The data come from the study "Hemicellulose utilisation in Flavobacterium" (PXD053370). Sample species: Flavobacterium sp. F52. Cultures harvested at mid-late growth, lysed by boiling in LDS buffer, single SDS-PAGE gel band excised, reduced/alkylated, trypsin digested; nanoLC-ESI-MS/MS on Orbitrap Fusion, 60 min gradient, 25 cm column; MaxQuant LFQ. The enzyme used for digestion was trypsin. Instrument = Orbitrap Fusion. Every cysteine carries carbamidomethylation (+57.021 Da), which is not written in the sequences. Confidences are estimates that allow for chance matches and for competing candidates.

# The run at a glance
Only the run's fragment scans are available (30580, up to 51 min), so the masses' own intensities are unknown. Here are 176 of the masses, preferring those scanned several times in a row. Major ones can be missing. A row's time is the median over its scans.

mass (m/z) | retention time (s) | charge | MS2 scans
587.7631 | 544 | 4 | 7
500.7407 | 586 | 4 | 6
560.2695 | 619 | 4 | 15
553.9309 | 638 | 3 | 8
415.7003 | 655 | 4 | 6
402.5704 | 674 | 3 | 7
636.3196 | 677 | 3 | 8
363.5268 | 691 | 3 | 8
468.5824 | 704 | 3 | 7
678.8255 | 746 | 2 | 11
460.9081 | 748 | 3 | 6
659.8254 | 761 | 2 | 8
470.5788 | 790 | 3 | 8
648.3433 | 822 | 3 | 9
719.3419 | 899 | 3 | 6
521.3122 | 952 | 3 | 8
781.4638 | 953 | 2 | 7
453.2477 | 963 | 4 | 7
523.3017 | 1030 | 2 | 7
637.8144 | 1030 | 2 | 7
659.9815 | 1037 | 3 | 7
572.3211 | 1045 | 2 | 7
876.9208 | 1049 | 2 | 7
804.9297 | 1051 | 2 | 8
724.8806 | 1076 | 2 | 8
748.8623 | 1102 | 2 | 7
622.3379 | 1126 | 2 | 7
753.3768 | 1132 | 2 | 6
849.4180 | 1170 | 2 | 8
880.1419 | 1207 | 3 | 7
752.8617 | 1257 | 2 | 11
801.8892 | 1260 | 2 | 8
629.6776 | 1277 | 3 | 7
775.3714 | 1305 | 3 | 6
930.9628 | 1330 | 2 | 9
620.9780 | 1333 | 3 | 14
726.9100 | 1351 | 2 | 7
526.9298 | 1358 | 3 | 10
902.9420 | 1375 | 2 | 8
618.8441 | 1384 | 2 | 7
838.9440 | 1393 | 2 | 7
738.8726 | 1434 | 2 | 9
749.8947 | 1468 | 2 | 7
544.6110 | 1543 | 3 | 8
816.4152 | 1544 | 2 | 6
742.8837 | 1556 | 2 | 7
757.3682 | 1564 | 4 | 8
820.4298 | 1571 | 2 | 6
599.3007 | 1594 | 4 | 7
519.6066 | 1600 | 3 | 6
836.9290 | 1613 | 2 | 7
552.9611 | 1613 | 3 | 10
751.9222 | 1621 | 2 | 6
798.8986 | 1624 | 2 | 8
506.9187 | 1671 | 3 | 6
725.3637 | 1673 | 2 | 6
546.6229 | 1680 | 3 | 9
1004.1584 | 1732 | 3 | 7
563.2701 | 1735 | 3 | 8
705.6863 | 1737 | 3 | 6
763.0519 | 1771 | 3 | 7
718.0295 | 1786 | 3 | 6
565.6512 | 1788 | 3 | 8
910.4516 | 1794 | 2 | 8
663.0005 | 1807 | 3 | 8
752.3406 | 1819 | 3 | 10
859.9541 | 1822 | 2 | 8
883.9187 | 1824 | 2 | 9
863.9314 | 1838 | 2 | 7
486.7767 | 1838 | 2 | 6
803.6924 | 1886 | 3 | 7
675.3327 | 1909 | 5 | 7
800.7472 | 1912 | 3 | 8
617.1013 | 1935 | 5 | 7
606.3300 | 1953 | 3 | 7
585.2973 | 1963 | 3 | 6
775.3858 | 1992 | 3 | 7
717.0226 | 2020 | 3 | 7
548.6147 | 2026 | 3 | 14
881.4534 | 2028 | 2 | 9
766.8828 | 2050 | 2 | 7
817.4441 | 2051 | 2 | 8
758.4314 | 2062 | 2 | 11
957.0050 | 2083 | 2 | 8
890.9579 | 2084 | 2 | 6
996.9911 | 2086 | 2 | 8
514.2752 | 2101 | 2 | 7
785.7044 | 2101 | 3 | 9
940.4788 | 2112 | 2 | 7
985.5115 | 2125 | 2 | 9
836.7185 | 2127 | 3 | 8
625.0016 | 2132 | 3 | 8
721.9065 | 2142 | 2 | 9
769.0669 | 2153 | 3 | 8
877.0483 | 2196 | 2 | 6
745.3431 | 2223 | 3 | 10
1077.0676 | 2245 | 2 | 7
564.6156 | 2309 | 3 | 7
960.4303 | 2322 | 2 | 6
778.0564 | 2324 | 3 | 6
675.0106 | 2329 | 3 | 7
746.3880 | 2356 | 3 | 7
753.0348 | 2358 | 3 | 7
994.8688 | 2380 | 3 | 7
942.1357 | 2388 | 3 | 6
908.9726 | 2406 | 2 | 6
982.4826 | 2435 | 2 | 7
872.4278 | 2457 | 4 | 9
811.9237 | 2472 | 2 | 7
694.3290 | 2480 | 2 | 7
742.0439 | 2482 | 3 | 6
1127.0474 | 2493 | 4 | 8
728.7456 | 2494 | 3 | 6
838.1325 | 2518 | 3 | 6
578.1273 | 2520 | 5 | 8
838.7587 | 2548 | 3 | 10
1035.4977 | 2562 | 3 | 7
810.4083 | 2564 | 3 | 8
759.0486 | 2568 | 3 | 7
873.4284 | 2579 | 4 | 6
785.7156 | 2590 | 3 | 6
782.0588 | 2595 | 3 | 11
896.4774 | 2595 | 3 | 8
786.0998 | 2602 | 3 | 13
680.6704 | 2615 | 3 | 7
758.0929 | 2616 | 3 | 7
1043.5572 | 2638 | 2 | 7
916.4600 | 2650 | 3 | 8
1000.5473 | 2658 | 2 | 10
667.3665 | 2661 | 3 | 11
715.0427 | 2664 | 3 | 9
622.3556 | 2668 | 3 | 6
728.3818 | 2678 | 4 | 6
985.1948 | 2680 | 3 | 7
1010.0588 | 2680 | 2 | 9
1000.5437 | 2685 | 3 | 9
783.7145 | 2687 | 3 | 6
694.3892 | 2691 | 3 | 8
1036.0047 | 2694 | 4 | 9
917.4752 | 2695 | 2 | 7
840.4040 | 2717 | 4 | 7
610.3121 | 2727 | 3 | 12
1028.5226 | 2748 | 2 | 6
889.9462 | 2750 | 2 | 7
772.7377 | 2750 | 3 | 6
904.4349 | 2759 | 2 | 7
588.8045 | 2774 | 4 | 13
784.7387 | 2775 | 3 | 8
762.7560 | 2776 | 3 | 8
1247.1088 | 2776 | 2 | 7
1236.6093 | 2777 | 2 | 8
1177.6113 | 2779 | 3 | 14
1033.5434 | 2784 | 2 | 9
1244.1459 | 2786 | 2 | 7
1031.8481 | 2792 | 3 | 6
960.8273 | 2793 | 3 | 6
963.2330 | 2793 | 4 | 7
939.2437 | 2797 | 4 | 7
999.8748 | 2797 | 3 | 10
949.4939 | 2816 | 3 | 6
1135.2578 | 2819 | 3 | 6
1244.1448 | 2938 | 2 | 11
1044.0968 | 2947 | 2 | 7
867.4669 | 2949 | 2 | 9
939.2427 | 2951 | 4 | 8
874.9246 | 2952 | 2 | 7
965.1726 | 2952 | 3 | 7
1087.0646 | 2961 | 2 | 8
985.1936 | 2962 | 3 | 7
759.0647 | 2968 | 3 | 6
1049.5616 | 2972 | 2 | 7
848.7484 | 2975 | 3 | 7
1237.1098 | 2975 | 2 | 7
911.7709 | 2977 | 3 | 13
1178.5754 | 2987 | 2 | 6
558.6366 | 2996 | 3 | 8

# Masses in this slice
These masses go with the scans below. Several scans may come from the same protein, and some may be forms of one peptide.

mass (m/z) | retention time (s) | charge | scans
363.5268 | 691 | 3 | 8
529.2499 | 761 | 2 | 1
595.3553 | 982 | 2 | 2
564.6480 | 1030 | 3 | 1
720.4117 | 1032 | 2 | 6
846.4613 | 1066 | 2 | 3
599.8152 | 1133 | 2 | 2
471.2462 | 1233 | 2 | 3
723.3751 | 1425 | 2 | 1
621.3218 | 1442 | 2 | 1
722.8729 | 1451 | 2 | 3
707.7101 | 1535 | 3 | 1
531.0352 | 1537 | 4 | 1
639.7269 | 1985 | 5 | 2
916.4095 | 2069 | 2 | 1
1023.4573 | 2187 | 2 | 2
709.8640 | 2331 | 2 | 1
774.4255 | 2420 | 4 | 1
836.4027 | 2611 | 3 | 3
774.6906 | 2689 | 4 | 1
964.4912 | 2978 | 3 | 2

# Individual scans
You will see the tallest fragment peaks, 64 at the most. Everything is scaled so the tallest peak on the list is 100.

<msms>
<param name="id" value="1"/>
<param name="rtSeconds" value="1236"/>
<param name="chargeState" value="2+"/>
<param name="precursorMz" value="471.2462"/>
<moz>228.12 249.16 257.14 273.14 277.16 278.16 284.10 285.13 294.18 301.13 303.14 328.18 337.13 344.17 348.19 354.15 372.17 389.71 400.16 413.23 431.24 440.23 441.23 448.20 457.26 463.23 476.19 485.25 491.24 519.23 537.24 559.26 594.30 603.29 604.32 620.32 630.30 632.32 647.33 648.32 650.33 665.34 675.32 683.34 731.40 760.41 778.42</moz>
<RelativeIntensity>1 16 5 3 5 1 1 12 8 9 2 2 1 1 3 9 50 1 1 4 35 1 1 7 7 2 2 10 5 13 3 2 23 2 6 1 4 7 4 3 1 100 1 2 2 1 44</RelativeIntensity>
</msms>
Assigned peaks: {"y2": 294.18, "y3": 431.24, "y4": 594.30, "y5": 665.34, "y6": 778.42, "y6^2": 389.71, "b2": 277.16, "b3": 348.19, "b5": 648.32, "y3-H2O": 413.23, "b5-H2O": 630.30, "a2": 249.16, "a5": 620.32, "HF-CO internal": 257.14, "YH-CO internal": 273.14, "HF internal": 285.13, "YH internal": 301.13, "AYH internal": 372.17, "YHF internal": 448.20, "LAYH internal": 485.25, "AYHF internal": 519.23}
Call: YLAYHFK
Certainty: 99%
Runners-up: none

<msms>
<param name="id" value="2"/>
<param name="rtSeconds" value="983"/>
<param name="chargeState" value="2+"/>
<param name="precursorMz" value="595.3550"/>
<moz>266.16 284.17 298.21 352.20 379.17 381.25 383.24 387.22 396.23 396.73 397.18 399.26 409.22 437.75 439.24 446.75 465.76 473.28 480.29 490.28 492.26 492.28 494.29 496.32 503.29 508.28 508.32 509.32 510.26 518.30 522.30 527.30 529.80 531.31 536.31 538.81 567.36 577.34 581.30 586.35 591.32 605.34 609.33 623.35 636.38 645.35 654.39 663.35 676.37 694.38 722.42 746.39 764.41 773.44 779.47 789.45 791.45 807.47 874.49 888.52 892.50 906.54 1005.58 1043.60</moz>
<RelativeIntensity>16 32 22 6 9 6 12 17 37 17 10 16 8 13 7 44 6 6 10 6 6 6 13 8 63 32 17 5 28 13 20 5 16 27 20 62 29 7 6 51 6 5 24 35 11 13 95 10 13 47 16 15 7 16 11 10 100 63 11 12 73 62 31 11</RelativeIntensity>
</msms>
Assigned peaks: {"y2": 284.17, "y3": 383.24, "y4": 496.32, "y5": 567.36, "y6": 654.39, "y7": 791.45, "y7^2": 396.23, "y8": 892.50, "y8^2": 446.75, "y9": 1005.58, "y9^2": 503.29, "y10^2": 538.81, "b3": 298.21, "b4": 399.26, "b5": 536.31, "b6": 623.35, "b7": 694.38, "b8": 807.47, "b9": 906.54, "b10": 1043.60, "b10^2": 522.30, "y2-H2O": 266.16, "y6-H2O": 636.38, "y7-H2O": 773.44, "y7-H2O^2": 387.22, "y8-H2O": 874.49, "y8-H2O^2": 437.75, "y9-H2O^2": 494.29, "y10-H2O^2": 529.80, "b4-H2O": 381.25, "b5-H2O": 518.30, "b6-H2O": 605.34, "b7-H2O": 676.37, "b8-H2O": 789.45, "b9-H2O": 888.52, "a5": 508.32, "a8": 779.47, "precursor-H2O^2": 586.35, "LTH internal": 352.20, "THSA internal": 397.18, "HSAL internal": 409.22}
Call: LALTHSALVHK
Certainty: 99%
Runners-up: none

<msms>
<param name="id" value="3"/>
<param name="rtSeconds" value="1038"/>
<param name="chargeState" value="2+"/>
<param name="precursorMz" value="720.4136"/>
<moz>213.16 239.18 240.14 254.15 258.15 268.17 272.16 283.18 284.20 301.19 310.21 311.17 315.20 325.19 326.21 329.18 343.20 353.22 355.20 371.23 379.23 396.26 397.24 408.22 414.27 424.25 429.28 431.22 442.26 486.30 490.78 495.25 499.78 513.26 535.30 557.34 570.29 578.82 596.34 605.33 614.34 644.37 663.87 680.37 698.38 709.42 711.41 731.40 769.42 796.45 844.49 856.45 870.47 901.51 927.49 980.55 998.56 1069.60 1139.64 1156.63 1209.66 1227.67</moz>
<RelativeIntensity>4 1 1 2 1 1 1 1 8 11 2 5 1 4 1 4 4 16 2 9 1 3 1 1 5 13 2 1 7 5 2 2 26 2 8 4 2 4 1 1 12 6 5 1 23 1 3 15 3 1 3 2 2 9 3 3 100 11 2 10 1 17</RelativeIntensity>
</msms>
Assigned peaks: {"y3": 301.19, "y4": 429.28, "y5": 486.30, "y6": 557.34, "y7": 644.37, "y8": 731.40, "y9": 844.49, "y10": 901.51, "y11": 998.56, "y11^2": 499.78, "y12": 1069.60, "y12^2": 535.30, "y13": 1156.63, "y13^2": 578.82, "y14": 1227.67, "y14^2": 614.34, "y15^2": 663.87, "b2": 213.16, "b3": 284.20, "b4": 371.23, "b5": 442.26, "b7": 596.34, "b8": 709.42, "b9": 796.45, "b13": 1139.64, "y3-H2O": 283.18, "y11-H2O": 980.55, "y11-H2O^2": 490.78, "y14-H2O": 1209.66, "y14-H2O^2": 605.33, "b4-H2O": 353.22, "b5-H2O": 424.25, "a5": 414.27, "precursor-H2O^2": 711.41, "VAS-H2O internal": 240.14, "VAS internal": 258.15, "PGL internal": 268.17, "VASA internal": 329.18, "PGLS internal": 355.20, "PGLSSA internal": 513.26}
Call: IVASAPGLSSAGKPGK
Certainty: 99%
Runners-up: none

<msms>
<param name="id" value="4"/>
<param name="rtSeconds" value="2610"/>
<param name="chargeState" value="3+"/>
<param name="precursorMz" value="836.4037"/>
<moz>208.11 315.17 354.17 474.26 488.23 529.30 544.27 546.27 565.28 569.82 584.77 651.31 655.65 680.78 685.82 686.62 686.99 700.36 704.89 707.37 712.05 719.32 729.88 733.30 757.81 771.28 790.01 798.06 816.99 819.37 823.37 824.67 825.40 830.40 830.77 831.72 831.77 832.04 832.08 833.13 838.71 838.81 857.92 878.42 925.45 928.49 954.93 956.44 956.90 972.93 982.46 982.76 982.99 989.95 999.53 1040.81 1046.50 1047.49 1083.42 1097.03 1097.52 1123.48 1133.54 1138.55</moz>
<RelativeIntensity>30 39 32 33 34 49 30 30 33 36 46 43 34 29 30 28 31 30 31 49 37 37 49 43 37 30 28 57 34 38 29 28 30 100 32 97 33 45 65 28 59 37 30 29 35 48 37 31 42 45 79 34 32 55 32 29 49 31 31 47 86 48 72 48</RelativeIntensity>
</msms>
Assigned peaks: {"y4": 544.27, "y16^2": 989.95, "y17^2": 1046.50, "y18^2": 1097.03, "y20^3": 798.06, "b3": 315.17, "b5": 529.30, "b13^2": 729.88, "b17^2": 982.46, "b18-NH3^2": 1047.49, "precursor-H2O^3": 830.40, "y18^2 M+1": 1097.52}
Call: DKATLAMVELEKEFENDFYSK
Certainty: 90%
Runners-up: none

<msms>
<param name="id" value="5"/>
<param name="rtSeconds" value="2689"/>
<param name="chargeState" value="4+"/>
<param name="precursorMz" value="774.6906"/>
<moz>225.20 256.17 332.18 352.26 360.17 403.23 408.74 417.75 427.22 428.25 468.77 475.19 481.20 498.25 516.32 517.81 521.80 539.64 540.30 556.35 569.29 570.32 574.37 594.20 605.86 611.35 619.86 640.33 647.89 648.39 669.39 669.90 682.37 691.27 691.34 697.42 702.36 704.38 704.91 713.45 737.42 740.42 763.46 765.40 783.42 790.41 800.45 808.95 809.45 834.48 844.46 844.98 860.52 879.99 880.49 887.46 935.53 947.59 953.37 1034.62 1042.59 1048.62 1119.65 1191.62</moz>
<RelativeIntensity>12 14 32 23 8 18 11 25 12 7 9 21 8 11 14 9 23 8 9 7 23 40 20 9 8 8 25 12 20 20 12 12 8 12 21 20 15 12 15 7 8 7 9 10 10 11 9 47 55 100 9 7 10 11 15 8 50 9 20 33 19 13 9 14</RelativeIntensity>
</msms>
Assigned peaks: {"y5": 574.37, "y6": 737.42, "y7": 834.48, "y7^2": 417.75, "y8": 935.53, "y9": 1048.62, "y10": 1119.65, "y15^2": 808.95, "y15^3": 539.64, "y16^2": 844.46, "y17^2": 879.99, "b3": 352.26, "b9": 1042.59, "b9^2": 521.80, "b10^2": 570.32, "b11^2": 619.86, "b12^2": 669.39, "b13^2": 704.91, "b14^2": 740.42, "y5-H2O": 556.35, "y7-H2O^2": 408.74, "y15-NH3^2": 800.45, "a2": 225.20, "PLTD internal": 427.22, "HDLD internal": 481.20, "PLTDA internal": 498.25, "PLTDAA internal": 569.29, "PIHDLD internal": 691.34, "b12^2 M+1": 669.90, "y15^2 M+1": 809.45, "y17^2 M+1": 880.49}
Call: (+26)-LLVPIHDLDPVVAAPLTDAALTPYSAIKR
Certainty: 30%
Runners-up: something unlisted (70%)

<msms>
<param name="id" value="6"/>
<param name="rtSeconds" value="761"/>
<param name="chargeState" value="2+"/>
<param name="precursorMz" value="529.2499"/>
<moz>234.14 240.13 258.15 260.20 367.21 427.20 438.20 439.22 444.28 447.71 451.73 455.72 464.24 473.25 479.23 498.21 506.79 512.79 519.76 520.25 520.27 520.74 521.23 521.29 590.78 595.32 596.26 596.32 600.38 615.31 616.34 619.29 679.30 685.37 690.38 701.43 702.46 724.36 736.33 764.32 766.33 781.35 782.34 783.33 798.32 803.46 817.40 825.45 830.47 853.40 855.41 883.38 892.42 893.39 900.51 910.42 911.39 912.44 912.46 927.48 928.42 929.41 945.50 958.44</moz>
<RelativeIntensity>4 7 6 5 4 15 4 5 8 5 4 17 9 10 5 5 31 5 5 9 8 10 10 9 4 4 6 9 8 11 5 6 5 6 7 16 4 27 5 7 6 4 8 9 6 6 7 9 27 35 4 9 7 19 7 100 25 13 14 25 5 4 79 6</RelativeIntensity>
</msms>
Assigned peaks: {"y3": 439.22, "y4": 595.32, "y5": 724.36, "y6": 853.40, "y6^2": 427.20, "y7": 910.42, "y7^2": 455.72, "b5": 619.29, "b6": 782.34, "b7": 911.39, "y2-H2O": 258.15, "y7-H2O": 892.42, "precursor-H2O^2": 520.25, "precursor-NH3^2": 520.74}
Call: FGEERYEK
Certainty: 99%
Runners-up: none

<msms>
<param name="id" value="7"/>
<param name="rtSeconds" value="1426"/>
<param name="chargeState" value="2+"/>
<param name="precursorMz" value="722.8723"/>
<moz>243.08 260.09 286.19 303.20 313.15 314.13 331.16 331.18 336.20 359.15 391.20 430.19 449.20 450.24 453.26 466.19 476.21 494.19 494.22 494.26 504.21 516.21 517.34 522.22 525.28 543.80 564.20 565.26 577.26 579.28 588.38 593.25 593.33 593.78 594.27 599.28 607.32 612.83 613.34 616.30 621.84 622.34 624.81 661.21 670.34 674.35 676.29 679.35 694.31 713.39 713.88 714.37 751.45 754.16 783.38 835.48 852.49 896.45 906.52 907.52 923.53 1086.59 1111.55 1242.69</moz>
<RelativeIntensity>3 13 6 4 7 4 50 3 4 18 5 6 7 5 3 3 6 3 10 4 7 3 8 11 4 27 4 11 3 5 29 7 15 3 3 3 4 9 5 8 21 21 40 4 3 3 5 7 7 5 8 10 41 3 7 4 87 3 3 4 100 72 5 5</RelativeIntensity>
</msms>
Assigned peaks: {"y4": 517.34, "y5": 588.38, "y6": 751.45, "y7": 852.49, "y8": 923.53, "y9": 1086.59, "y9^2": 543.80, "y10^2": 593.33, "y11": 1242.69, "y11^2": 621.84, "y12^2": 679.35, "b3": 260.09, "b4": 359.15, "b5": 522.22, "b6": 593.25, "b7": 694.31, "y2-NH3": 286.19, "y8-H2O^2": 453.26, "y11-H2O^2": 612.83, "y11-NH3^2": 613.34, "y12-H2O^2": 670.34, "b5-H2O": 504.21, "b7-H2O": 676.29, "a4": 331.16, "a5": 494.22, "a6": 565.26, "precursor-H2O^2": 713.88, "precursor-NH3^2": 714.37, "y11^2 M+1": 622.34}
Call: SDGVYATYATLKR
Certainty: 99%
Runners-up: none

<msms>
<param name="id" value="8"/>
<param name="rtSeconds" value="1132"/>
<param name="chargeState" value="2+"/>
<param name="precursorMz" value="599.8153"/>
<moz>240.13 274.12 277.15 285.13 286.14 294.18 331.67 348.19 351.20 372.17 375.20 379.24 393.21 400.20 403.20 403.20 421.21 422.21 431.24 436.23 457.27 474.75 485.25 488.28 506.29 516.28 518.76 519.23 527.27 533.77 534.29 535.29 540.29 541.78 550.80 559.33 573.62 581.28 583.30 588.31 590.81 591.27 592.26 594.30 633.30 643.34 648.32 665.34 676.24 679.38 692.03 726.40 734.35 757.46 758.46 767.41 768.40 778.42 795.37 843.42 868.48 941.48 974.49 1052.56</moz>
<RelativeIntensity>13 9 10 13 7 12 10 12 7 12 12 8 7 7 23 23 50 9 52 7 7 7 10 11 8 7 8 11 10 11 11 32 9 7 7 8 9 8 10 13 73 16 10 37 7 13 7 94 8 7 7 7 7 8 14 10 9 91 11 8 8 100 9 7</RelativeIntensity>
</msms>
Compared with scan 1, the neutral mass is about 257.14 Da heavier. Shared peaks include scan 1's y2, y3, y4, y5 and y6. Moved by the same mass: scan 1's b2 to 534.29 (b4 here).
Assigned peaks: {"y2": 294.18, "y3": 431.24, "y4": 594.30, "y5": 665.34, "y6": 778.42, "y7": 941.48, "y8^2": 535.29, "b3": 421.21, "b4": 534.29, "b6": 768.40, "y2-NH3": 277.15, "y8-NH3": 1052.56, "b2-H2O": 240.13, "b3-H2O": 403.20, "b4-H2O": 516.28, "b5-NH3": 588.31, "a3": 393.21, "a4": 506.29, "precursor-H2O^2": 590.81, "HF internal": 285.13, "AYH internal": 372.17, "LAYH internal": 485.25}
Call: EKYLAYHFK
Certainty: 99%
Runners-up: none

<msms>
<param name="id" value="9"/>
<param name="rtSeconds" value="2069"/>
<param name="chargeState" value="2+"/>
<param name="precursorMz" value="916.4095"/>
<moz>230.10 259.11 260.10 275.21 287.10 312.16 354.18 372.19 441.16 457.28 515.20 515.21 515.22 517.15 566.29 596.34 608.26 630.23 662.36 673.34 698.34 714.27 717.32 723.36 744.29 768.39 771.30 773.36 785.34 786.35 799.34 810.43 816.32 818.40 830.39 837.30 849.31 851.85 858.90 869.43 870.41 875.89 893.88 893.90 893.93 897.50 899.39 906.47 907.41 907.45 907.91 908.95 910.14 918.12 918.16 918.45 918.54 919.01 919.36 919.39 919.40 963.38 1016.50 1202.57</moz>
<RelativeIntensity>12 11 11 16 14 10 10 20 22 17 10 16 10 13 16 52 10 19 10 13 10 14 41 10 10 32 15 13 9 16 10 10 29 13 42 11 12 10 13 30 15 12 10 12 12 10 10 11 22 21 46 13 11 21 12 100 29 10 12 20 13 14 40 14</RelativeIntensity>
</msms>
Assigned peaks: {"y2": 275.21, "y5": 596.34, "y7": 768.39, "y8": 869.43, "y9": 1016.50, "y10": 1202.57, "y13^2": 773.36, "y14^2": 830.39, "b3": 287.10, "b5": 515.21, "b6": 630.23, "b7": 816.32, "b8": 963.38, "a3": 259.11, "precursor-H2O^2": 907.41, "precursor-NH3^2": 907.91}
Call: GDNIDDWFTGDGYTKK
Certainty: 99%
Runners-up: none

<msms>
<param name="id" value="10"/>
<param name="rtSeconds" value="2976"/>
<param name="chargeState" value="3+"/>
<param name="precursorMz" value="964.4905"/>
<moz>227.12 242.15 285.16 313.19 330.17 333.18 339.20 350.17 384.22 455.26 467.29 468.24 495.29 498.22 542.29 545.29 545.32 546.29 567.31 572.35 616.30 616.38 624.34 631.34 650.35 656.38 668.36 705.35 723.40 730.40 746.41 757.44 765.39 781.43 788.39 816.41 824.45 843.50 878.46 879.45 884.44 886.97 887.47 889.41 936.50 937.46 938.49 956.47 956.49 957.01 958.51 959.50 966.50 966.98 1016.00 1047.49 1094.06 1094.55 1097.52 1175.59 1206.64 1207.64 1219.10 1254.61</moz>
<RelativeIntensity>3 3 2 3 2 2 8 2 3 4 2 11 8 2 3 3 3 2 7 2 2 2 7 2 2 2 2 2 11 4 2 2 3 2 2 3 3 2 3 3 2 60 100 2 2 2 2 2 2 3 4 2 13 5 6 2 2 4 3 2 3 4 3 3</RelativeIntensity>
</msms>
Assigned peaks: {"y3": 333.18, "y19^2": 1094.06, "y20^2": 1175.59, "y21^2": 1219.10, "y22^2": 1254.61, "b3": 242.15, "b4": 313.19, "b5": 384.22, "b6": 455.26, "b7": 542.29, "b8": 705.35, "b10-NH3": 889.41, "b19-H2O^2": 959.50}
Call: AAVAAASYSNYQAIVVLDKNAYFQGEK
Certainty: 90%
Runners-up: none
Further peaks fit a co-eluting peptide: GVPQIEVTFDIDANGIIK (2+), giving b5 495.29, b6 624.34, b7 723.40, y7 730.40, b8 824.45, y9 958.51, y11 1206.64

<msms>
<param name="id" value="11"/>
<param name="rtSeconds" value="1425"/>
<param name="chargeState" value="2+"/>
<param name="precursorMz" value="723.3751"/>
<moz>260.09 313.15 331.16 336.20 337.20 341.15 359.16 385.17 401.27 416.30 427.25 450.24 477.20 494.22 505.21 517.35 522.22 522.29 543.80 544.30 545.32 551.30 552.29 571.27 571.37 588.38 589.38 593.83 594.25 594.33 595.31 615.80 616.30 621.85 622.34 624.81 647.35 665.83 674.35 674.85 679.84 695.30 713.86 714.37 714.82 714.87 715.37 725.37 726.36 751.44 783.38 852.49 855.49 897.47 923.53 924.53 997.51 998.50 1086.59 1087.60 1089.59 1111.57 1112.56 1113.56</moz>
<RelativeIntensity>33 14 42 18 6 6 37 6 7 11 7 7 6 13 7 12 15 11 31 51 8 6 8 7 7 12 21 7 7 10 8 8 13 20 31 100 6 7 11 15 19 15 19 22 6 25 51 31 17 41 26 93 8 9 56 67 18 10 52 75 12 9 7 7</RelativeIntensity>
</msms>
Assigned peaks: {"y3": 416.30, "y4": 517.35, "y5": 588.38, "y6": 751.44, "y7": 852.49, "y8": 923.53, "y9": 1086.59, "y9^2": 543.80, "y11^2": 621.85, "b3": 260.09, "b4": 359.16, "b5": 522.22, "y5-NH3": 571.37, "b4-H2O": 341.15, "a4": 331.16, "a5": 494.22, "precursor-H2O^2": 713.86, "precursor-NH3^2": 714.37, "y9^2 M+1": 544.30, "y5 M+1": 589.38, "y11^2 M+1": 622.34, "precursor-NH3^2 M+1": 714.87, "y8 M+1": 924.53, "y9 M+1": 1087.60}
Call: SDGVYATYATLKR picked at isotope +1
Certainty: 99%
Runners-up: none

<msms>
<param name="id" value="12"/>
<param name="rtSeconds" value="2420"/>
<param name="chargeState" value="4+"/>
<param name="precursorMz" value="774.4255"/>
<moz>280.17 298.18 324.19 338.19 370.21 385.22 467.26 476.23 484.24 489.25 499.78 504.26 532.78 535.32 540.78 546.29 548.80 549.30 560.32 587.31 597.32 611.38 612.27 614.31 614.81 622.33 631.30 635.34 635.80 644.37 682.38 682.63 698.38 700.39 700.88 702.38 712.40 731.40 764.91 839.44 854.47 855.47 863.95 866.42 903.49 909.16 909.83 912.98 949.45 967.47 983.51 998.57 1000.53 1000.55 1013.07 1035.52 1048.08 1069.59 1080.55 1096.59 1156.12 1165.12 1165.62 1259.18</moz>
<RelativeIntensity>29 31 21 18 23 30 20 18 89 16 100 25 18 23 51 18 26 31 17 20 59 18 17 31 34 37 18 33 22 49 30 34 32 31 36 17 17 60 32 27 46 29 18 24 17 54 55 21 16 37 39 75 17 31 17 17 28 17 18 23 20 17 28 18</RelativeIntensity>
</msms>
Compared with scan 3, this peptide measures about 1654.86 Da heavier. Recurring here: that scan's y7, y8, y11, y11^2 and y12.
Assigned peaks: {"y7": 644.37, "y8": 731.40, "y11": 998.57, "y11^2": 499.78, "y12": 1069.59, "y23^2": 1048.08, "y25^2": 1165.12, "y29^3": 909.16, "b4": 370.21, "b5": 467.26, "b10": 1000.55, "b32^3": 983.51, "y25-H2O^2": 1156.12, "PIS internal": 298.18, "y25^2 M+1": 1165.62}
Call: GVVNPISVSFAGVDANKIVASAPGLSSAGKPGK
Certainty: 90%
Runners-up: none

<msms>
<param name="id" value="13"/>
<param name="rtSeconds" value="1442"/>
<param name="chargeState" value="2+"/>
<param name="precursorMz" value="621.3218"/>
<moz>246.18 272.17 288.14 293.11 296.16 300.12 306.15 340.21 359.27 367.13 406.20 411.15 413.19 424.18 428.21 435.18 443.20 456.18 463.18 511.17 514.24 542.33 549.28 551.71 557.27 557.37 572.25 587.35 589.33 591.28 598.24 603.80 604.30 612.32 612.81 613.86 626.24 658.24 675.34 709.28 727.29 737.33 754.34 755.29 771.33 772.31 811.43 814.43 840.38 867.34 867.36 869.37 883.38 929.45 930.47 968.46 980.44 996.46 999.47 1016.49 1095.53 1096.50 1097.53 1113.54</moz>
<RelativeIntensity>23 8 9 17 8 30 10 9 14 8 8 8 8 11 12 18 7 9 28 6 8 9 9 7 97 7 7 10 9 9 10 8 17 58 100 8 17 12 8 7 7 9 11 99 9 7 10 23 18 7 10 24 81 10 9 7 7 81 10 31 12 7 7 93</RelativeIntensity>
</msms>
Assigned peaks: {"y2": 246.18, "y3": 359.27, "y6": 814.43, "y7": 929.45, "y8": 1016.49, "y9": 1113.54, "y9^2": 557.27, "b4": 428.21, "b5": 591.28, "b6": 754.34, "b7": 883.38, "b8": 996.46, "b9": 1095.53, "y8-NH3": 999.47, "y9-NH3": 1096.50, "b3-NH3": 296.16, "precursor-H2O^2": 612.32, "precursor-NH3^2": 612.81, "YE internal": 293.11, "PSD internal": 300.12, "YEL internal": 406.20, "YYE internal": 456.18, "PSDY internal": 463.18, "PSDYYE internal": 755.29}
Call: KPSDYYELVK
Certainty: 99%
Runners-up: none

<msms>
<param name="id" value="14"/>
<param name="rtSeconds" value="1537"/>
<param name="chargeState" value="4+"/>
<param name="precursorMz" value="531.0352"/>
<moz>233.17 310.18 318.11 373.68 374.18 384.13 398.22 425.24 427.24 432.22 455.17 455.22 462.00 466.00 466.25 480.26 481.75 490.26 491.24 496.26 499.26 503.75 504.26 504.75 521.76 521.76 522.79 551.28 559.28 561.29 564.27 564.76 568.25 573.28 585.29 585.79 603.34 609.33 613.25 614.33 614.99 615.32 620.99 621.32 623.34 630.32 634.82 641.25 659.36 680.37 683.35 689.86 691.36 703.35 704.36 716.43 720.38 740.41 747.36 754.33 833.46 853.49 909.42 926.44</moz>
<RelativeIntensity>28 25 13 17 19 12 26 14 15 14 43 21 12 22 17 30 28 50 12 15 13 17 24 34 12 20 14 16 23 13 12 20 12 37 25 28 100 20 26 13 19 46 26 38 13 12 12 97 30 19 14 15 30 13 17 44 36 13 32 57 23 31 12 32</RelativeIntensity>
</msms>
Assigned peaks: {"y4": 490.26, "y5": 603.34, "y6": 716.43, "y7": 853.49, "y7^2": 427.24, "y11^2": 691.36, "y15^3": 620.99, "y15^4": 466.00, "b3": 398.22, "b4": 499.26, "b6": 740.41, "b8^2": 503.75, "b9^2": 585.29, "b10^2": 634.82, "b11^2": 703.35, "y10-NH3^2": 614.33, "a2": 233.17, "HTIQ internal": 480.26, "y15^4 M+1": 466.25, "b9^2 M+1": 585.79, "y15^3 M+1": 621.32}
Call: FIHTIQHEYVHILNQTK
Certainty: 99%
Runners-up: none

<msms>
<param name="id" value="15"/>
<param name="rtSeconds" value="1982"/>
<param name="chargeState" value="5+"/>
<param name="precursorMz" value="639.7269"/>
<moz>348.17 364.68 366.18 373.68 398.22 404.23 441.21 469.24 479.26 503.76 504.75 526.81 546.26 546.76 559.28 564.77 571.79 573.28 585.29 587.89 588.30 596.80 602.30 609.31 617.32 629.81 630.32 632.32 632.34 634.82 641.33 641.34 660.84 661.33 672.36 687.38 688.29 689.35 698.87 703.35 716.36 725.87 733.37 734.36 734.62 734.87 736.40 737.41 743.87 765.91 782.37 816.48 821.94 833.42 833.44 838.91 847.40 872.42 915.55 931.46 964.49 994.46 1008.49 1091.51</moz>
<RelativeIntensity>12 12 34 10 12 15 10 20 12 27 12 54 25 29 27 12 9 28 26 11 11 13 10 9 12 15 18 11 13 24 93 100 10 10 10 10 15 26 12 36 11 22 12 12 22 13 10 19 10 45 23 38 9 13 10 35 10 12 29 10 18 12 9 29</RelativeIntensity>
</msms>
Against scan 14, the neutral mass is about 1073.49 Da heavier. Shared peaks include that scan's b3, b8^2, b9^2, b10^2 and b11^2.
Assigned peaks: {"y3": 404.23, "y7": 847.40, "y8": 994.46, "y9": 1091.51, "y9^2": 546.26, "y13^2": 782.37, "y14^2": 838.91, "b3": 398.22, "b8^2": 503.76, "b9^2": 585.29, "b10^2": 634.82, "b11^2": 703.35, "b11^3": 469.24, "y12-NH3^2": 716.36, "HILN(deam) internal": 479.26, "PFDEQA internal": 688.29, "y9^2 M+1": 546.76}
Call: FIHTIQHEYVHILN(deam)QTKPFDEQAWAK
Certainty: 75%
Runners-up: FIHTIQHEYVHILNQ(deam)TKPFDEQAWAK (10%); something unlisted (15%)

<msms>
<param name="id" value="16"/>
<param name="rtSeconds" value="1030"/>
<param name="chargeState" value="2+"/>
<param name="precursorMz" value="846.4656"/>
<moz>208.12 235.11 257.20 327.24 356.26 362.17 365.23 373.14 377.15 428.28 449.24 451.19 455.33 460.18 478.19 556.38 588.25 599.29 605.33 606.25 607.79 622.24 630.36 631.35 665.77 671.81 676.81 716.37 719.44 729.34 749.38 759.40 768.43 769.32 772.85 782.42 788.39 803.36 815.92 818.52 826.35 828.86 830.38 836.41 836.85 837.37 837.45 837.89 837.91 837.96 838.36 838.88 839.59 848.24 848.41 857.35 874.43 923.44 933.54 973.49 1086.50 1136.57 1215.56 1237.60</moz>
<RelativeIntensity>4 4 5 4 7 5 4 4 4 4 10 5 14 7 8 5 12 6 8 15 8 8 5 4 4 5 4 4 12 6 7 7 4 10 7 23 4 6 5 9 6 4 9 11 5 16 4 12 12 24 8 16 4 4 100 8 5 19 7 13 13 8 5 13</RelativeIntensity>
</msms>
Assigned peaks: {"y6": 630.36, "y7": 759.40, "y8": 874.43, "y9": 973.49, "y10": 1136.57, "y11": 1237.60, "y14^2": 782.42, "b2": 257.20, "b3": 356.26, "b4": 455.33, "b5": 556.38, "b6": 719.44, "b7": 818.52, "b8": 933.54, "precursor-H2O^2": 837.45, "precursor-NH3^2": 837.96, "KVV internal": 327.24, "KVVT internal": 428.28}
Call: KKVVTYVDETVGPTR
Certainty: 99%
Runners-up: none
Further peaks fit a co-eluting peptide: SFDGAQYSSGSGVSSQK (2+), giving b2 235.11, y4 449.24, b5 478.19, y6 605.33, b6 606.25, y8 749.38, b7 769.32, y9 836.41, y10 923.44, y11 1086.50

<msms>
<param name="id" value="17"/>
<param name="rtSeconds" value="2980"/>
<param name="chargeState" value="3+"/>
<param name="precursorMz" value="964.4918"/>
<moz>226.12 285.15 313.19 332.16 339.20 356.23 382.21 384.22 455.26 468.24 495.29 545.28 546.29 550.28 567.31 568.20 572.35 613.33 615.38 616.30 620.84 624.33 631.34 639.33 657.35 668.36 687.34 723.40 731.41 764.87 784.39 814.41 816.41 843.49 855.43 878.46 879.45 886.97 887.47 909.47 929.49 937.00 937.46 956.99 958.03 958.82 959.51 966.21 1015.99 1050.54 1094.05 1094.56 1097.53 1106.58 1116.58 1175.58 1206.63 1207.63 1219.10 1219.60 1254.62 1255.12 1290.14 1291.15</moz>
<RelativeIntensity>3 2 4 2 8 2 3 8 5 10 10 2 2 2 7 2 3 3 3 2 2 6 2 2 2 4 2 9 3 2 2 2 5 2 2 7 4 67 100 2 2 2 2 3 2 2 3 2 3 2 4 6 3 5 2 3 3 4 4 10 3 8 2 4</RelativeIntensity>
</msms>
Same precursor as scan 10 and at about the same time. The peaks in common include that scan's b4, b5, b6, y19^2, y20^2, y21^2 and y22^2.
Assigned peaks: {"y18^2": 1050.54, "y19^2": 1094.05, "y20^2": 1175.58, "y21^2": 1219.10, "y22^2": 1254.62, "y23^2": 1290.14, "b4": 313.19, "b5": 384.22, "b6": 455.26, "b8-H2O": 687.34, "b19-H2O^2": 959.51, "a5": 356.23, "precursor-NH3^3": 958.82, "y19^2 M+1": 1094.56, "y21^2 M+1": 1219.60, "y22^2 M+1": 1255.12}
Call: AAVAAASYSNYQAIVVLDKNAYFQGEK
Certainty: 60%
Runners-up: something unlisted (40%)
Further peaks fit a co-eluting peptide: GVPQIEVTFDIDANGIIK (2+), giving b4 382.21, b5 495.29, y6 615.38, b6 624.33, b7 723.40, y8 843.49, y11 1206.63

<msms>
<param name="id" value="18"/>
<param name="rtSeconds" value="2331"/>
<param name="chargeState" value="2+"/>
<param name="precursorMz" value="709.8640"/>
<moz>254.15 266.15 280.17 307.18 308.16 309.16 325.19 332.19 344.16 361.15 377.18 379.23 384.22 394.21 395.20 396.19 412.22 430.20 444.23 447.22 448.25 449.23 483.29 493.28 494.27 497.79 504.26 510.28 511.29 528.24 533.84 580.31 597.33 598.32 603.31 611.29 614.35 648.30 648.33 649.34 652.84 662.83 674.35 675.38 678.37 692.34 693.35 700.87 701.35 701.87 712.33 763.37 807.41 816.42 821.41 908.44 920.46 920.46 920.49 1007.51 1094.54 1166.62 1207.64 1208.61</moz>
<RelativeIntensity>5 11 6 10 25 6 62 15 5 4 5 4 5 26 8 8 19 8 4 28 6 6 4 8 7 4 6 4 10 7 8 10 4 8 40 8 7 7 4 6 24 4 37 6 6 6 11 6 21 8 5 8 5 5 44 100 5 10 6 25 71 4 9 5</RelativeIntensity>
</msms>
Assigned peaks: {"y3": 332.19, "y4": 447.22, "y6": 603.31, "y7": 674.35, "y8": 821.41, "y9": 908.44, "y10": 1007.51, "y10^2": 504.26, "y11": 1094.54, "y12": 1207.64, "y13^2": 652.84, "b3": 325.19, "b4": 412.22, "b5": 511.29, "b6": 598.32, "b8": 816.42, "y4-NH3": 430.20, "b3-H2O": 307.18, "b3-NH3": 308.16, "b4-H2O": 394.21, "b4-NH3": 395.20, "b5-H2O": 493.28, "b6-H2O": 580.31, "a4": 384.22, "a5": 483.29, "precursor-H2O^2": 700.87, "precursor-NH3^2": 701.35}
Call: NPISVSFAGVDANK
Certainty: 99%
Runners-up: none

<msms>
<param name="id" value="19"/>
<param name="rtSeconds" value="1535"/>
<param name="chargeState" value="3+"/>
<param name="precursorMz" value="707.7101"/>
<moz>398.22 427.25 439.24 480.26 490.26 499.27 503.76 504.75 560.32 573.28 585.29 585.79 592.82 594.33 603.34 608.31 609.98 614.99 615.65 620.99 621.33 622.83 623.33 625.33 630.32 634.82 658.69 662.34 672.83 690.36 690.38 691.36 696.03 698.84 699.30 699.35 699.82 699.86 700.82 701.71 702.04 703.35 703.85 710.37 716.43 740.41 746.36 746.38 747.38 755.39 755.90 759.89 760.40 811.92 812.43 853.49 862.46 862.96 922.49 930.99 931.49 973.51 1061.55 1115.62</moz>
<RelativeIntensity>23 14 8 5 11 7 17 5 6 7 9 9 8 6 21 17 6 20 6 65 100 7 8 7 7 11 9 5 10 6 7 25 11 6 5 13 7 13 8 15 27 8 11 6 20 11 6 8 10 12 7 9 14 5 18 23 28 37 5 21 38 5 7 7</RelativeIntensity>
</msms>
The same neutral mass as scan 14, at another charge and at about the same time. Recurring here: that scan's b11^2, y4, y5, y6, y7, y7^2, y11^2 and y15^3.
Assigned peaks: {"y4": 490.26, "y5": 603.34, "y6": 716.43, "y7": 853.49, "y7^2": 427.25, "y9": 1115.62, "y10^2": 622.83, "y11^2": 691.36, "y12^2": 755.39, "y13^2": 811.92, "y14^2": 862.46, "y15^2": 930.99, "y15^3": 620.99, "y16^3": 658.69, "b3": 398.22, "b4": 499.27, "b6": 740.41, "b7^2": 439.24, "b8^2": 503.76, "b9^2": 585.29, "b10^2": 634.82, "b11^2": 703.35, "b12^2": 759.89, "y12-H2O^2": 746.38, "b5-H2O": 594.33, "precursor-H2O^3": 701.71, "precursor-NH3^3": 702.04, "HTIQ internal": 480.26, "b9^2 M+1": 585.79, "y15^3 M+1": 621.33, "y10^2 M+1": 623.33, "b11^2 M+1": 703.85, "b12^2 M+1": 760.40, "y14^2 M+1": 862.96, "y15^2 M+1": 931.49}
Call: FIHTIQHEYVHILNQTK
Certainty: 99%
Runners-up: none

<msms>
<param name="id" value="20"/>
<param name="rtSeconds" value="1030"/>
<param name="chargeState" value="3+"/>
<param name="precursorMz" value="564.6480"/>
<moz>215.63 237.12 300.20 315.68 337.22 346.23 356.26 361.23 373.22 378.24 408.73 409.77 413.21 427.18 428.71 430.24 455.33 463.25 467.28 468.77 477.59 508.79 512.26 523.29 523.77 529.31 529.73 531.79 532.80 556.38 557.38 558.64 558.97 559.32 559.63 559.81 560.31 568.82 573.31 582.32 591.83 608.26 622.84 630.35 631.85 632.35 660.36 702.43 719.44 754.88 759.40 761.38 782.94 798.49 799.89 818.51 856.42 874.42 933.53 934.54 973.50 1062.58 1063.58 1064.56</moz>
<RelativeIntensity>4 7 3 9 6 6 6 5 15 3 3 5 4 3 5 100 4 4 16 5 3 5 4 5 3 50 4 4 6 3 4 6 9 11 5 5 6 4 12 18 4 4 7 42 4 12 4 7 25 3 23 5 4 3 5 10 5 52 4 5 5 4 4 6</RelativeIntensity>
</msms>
The same neutral mass as scan 16, at another charge and at about the same time. Recurring here: that scan's b5, b6, b7, b8, y6, y7, y8 and y9.
Assigned peaks: {"y3": 373.22, "y4": 430.24, "y4^2": 215.63, "y5": 529.31, "y6": 630.35, "y6^2": 315.68, "y7": 759.40, "y8": 874.42, "y9": 973.50, "b3": 356.26, "b4": 455.33, "b5": 556.38, "b6": 719.44, "b7": 818.51, "b8": 933.53, "b8^2": 467.28, "b9": 1062.58, "b9^2": 531.79, "b10^2": 582.32, "b11^2": 631.85, "b12^2": 660.36, "y4-NH3": 413.21, "y8-H2O": 856.42, "y8-H2O^2": 428.71, "b10-H2O^2": 573.31, "b11-H2O^2": 622.84, "precursor-H2O^3": 558.64, "precursor-NH3^3": 558.97, "VVTY internal": 463.25, "b9 M+1": 1063.58}
Call: KKVVTYVDETVGPTR
Certainty: 99%
Runners-up: none

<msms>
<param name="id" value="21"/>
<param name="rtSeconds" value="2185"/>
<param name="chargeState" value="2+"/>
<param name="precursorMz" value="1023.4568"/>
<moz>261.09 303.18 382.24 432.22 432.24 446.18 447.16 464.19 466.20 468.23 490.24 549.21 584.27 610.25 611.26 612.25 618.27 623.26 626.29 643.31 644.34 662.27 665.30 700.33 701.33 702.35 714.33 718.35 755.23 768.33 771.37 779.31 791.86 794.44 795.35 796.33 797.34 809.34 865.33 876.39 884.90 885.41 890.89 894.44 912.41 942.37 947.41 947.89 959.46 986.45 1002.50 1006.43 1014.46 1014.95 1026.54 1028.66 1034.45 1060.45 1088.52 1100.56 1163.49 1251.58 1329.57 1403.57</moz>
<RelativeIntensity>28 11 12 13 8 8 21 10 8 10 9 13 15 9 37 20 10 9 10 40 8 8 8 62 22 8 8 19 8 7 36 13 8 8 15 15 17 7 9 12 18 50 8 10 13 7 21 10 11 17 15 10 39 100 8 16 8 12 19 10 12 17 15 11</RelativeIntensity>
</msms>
Assigned peaks: {"y4": 432.22, "y7": 643.31, "y8": 700.33, "y9": 771.37, "y10": 885.41, "y11": 986.45, "y16^2": 791.86, "y17^2": 884.90, "b3": 464.19, "b4": 611.26, "b6": 796.33, "b8": 1060.45, "b12": 1403.57, "y7-NH3": 626.29, "y17-NH3^2": 876.39, "b2-NH3": 261.09, "b3-H2O": 446.18, "b3-NH3": 447.16, "b6-NH3": 779.31, "b7-NH3": 942.37, "precursor-H2O^2": 1014.46, "precursor-NH3^2": 1014.95}
Call: YNWFGQYTTNAGPGGEAGR
Certainty: 99%
Runners-up: none

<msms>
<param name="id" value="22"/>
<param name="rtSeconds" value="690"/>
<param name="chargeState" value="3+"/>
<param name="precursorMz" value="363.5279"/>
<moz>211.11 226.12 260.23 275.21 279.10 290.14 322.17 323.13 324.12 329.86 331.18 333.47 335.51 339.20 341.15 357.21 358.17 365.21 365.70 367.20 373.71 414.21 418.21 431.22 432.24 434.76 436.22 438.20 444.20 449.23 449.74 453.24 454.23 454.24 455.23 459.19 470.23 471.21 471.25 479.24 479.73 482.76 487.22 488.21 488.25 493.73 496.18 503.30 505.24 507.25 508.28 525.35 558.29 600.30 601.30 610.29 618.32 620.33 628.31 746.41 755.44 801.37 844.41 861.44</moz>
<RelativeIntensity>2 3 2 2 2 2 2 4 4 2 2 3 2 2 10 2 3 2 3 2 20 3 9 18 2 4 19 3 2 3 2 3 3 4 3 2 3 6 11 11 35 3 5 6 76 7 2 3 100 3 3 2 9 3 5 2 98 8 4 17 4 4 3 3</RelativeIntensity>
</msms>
Assigned peaks: {"y2": 290.14, "y3": 418.21, "y4": 505.24, "y5": 618.32, "y6": 746.41, "y6^2": 373.71, "y7": 861.44, "y7^2": 431.22, "y8^2": 488.25, "b4": 471.25, "y4-H2O": 487.22, "y4-NH3": 488.21, "y5-H2O": 600.30, "y5-NH3": 601.30, "y7-NH3": 844.41, "y8-H2O^2": 479.24, "y8-NH3^2": 479.73, "b2-NH3": 211.11, "b4-H2O": 453.24, "b4-NH3": 454.23, "DKL internal": 357.21, "NDK internal": 358.17}
Call: INDKLSQDR
Certainty: 99%
Runners-up: none

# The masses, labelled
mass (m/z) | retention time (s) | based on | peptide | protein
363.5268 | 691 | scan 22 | INDKLSQDR | -
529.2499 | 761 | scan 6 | FGEERYEK | -
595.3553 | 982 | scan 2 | LALTHSALVHK | -
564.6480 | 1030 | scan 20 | KKVVTYVDETVGPTR | -
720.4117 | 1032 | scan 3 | IVASAPGLSSAGKPGK | Protein involved in gliding motility GldM (A0AAC9CZD7)
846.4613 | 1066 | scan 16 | KKVVTYVDETVGPTR | -
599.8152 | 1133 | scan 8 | EKYLAYHFK | Protein involved in gliding motility GldM (A0AAC9CZD7)
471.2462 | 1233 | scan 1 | YLAYHFK | Protein involved in gliding motility GldM (A0AAC9CZD7)
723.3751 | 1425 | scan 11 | SDGVYATYATLKR picked at isotope +1 | -
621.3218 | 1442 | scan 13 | KPSDYYELVK | -
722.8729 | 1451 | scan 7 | SDGVYATYATLKR | -
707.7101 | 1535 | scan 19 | FIHTIQHEYVHILNQTK | Substrate import-associated zinc metallohydrolase lipoprotein (A0AAC9GJR1)
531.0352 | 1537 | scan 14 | FIHTIQHEYVHILNQTK | Substrate import-associated zinc metallohydrolase lipoprotein (A0AAC9GJR1)
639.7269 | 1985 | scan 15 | FIHTIQHEYVHILN(deam)QTKPFDEQAWAK (site uncertain) | Substrate import-associated zinc metallohydrolase lipoprotein (A0AAC9GJR1)
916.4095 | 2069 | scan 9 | GDNIDDWFTGDGYTKK | Protein involved in gliding motility GldM (A0AAC9CZD7)
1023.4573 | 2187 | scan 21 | YNWFGQYTTNAGPGGEAGR | -
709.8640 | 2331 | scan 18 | NPISVSFAGVDANK | Protein involved in gliding motility GldM (A0AAC9CZD7)
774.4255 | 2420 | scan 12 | GVVNPISVSFAGVDANKIVASAPGLSSAGKPGK | Protein involved in gliding motility GldM (A0AAC9CZD7)
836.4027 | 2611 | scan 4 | DKATLAMVELEKEFENDFYSK | -
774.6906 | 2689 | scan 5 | (+26)-LLVPIHDLDPVVAAPLTDAALTPYSAIKR (only a guess) | -
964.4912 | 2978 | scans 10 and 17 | AAVAAASYSNYQAIVVLDKNAYFQGEK | Protein involved in gliding motility GldM (A0AAC9CZD7)

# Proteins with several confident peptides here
- Scans 1, 3, 8, 9, 10, 12 and 18: 7 peptides of Protein involved in gliding motility GldM (BB050_00767, A0AAC9CZD7, Flavobacterium anhuiense). These scans cover residues 121-136, 185-193, 226-252 and 339-371 of its 513 residues. Scan 17 may belong here too.
- Scans 14, 15 and 19: 2 peptides of Substrate import-associated zinc metallohydrolase lipoprotein (BB050_03801, A0AAC9GJR1, Flavobacterium anhuiense). These scans cover residues 157-182 of its 285 residues.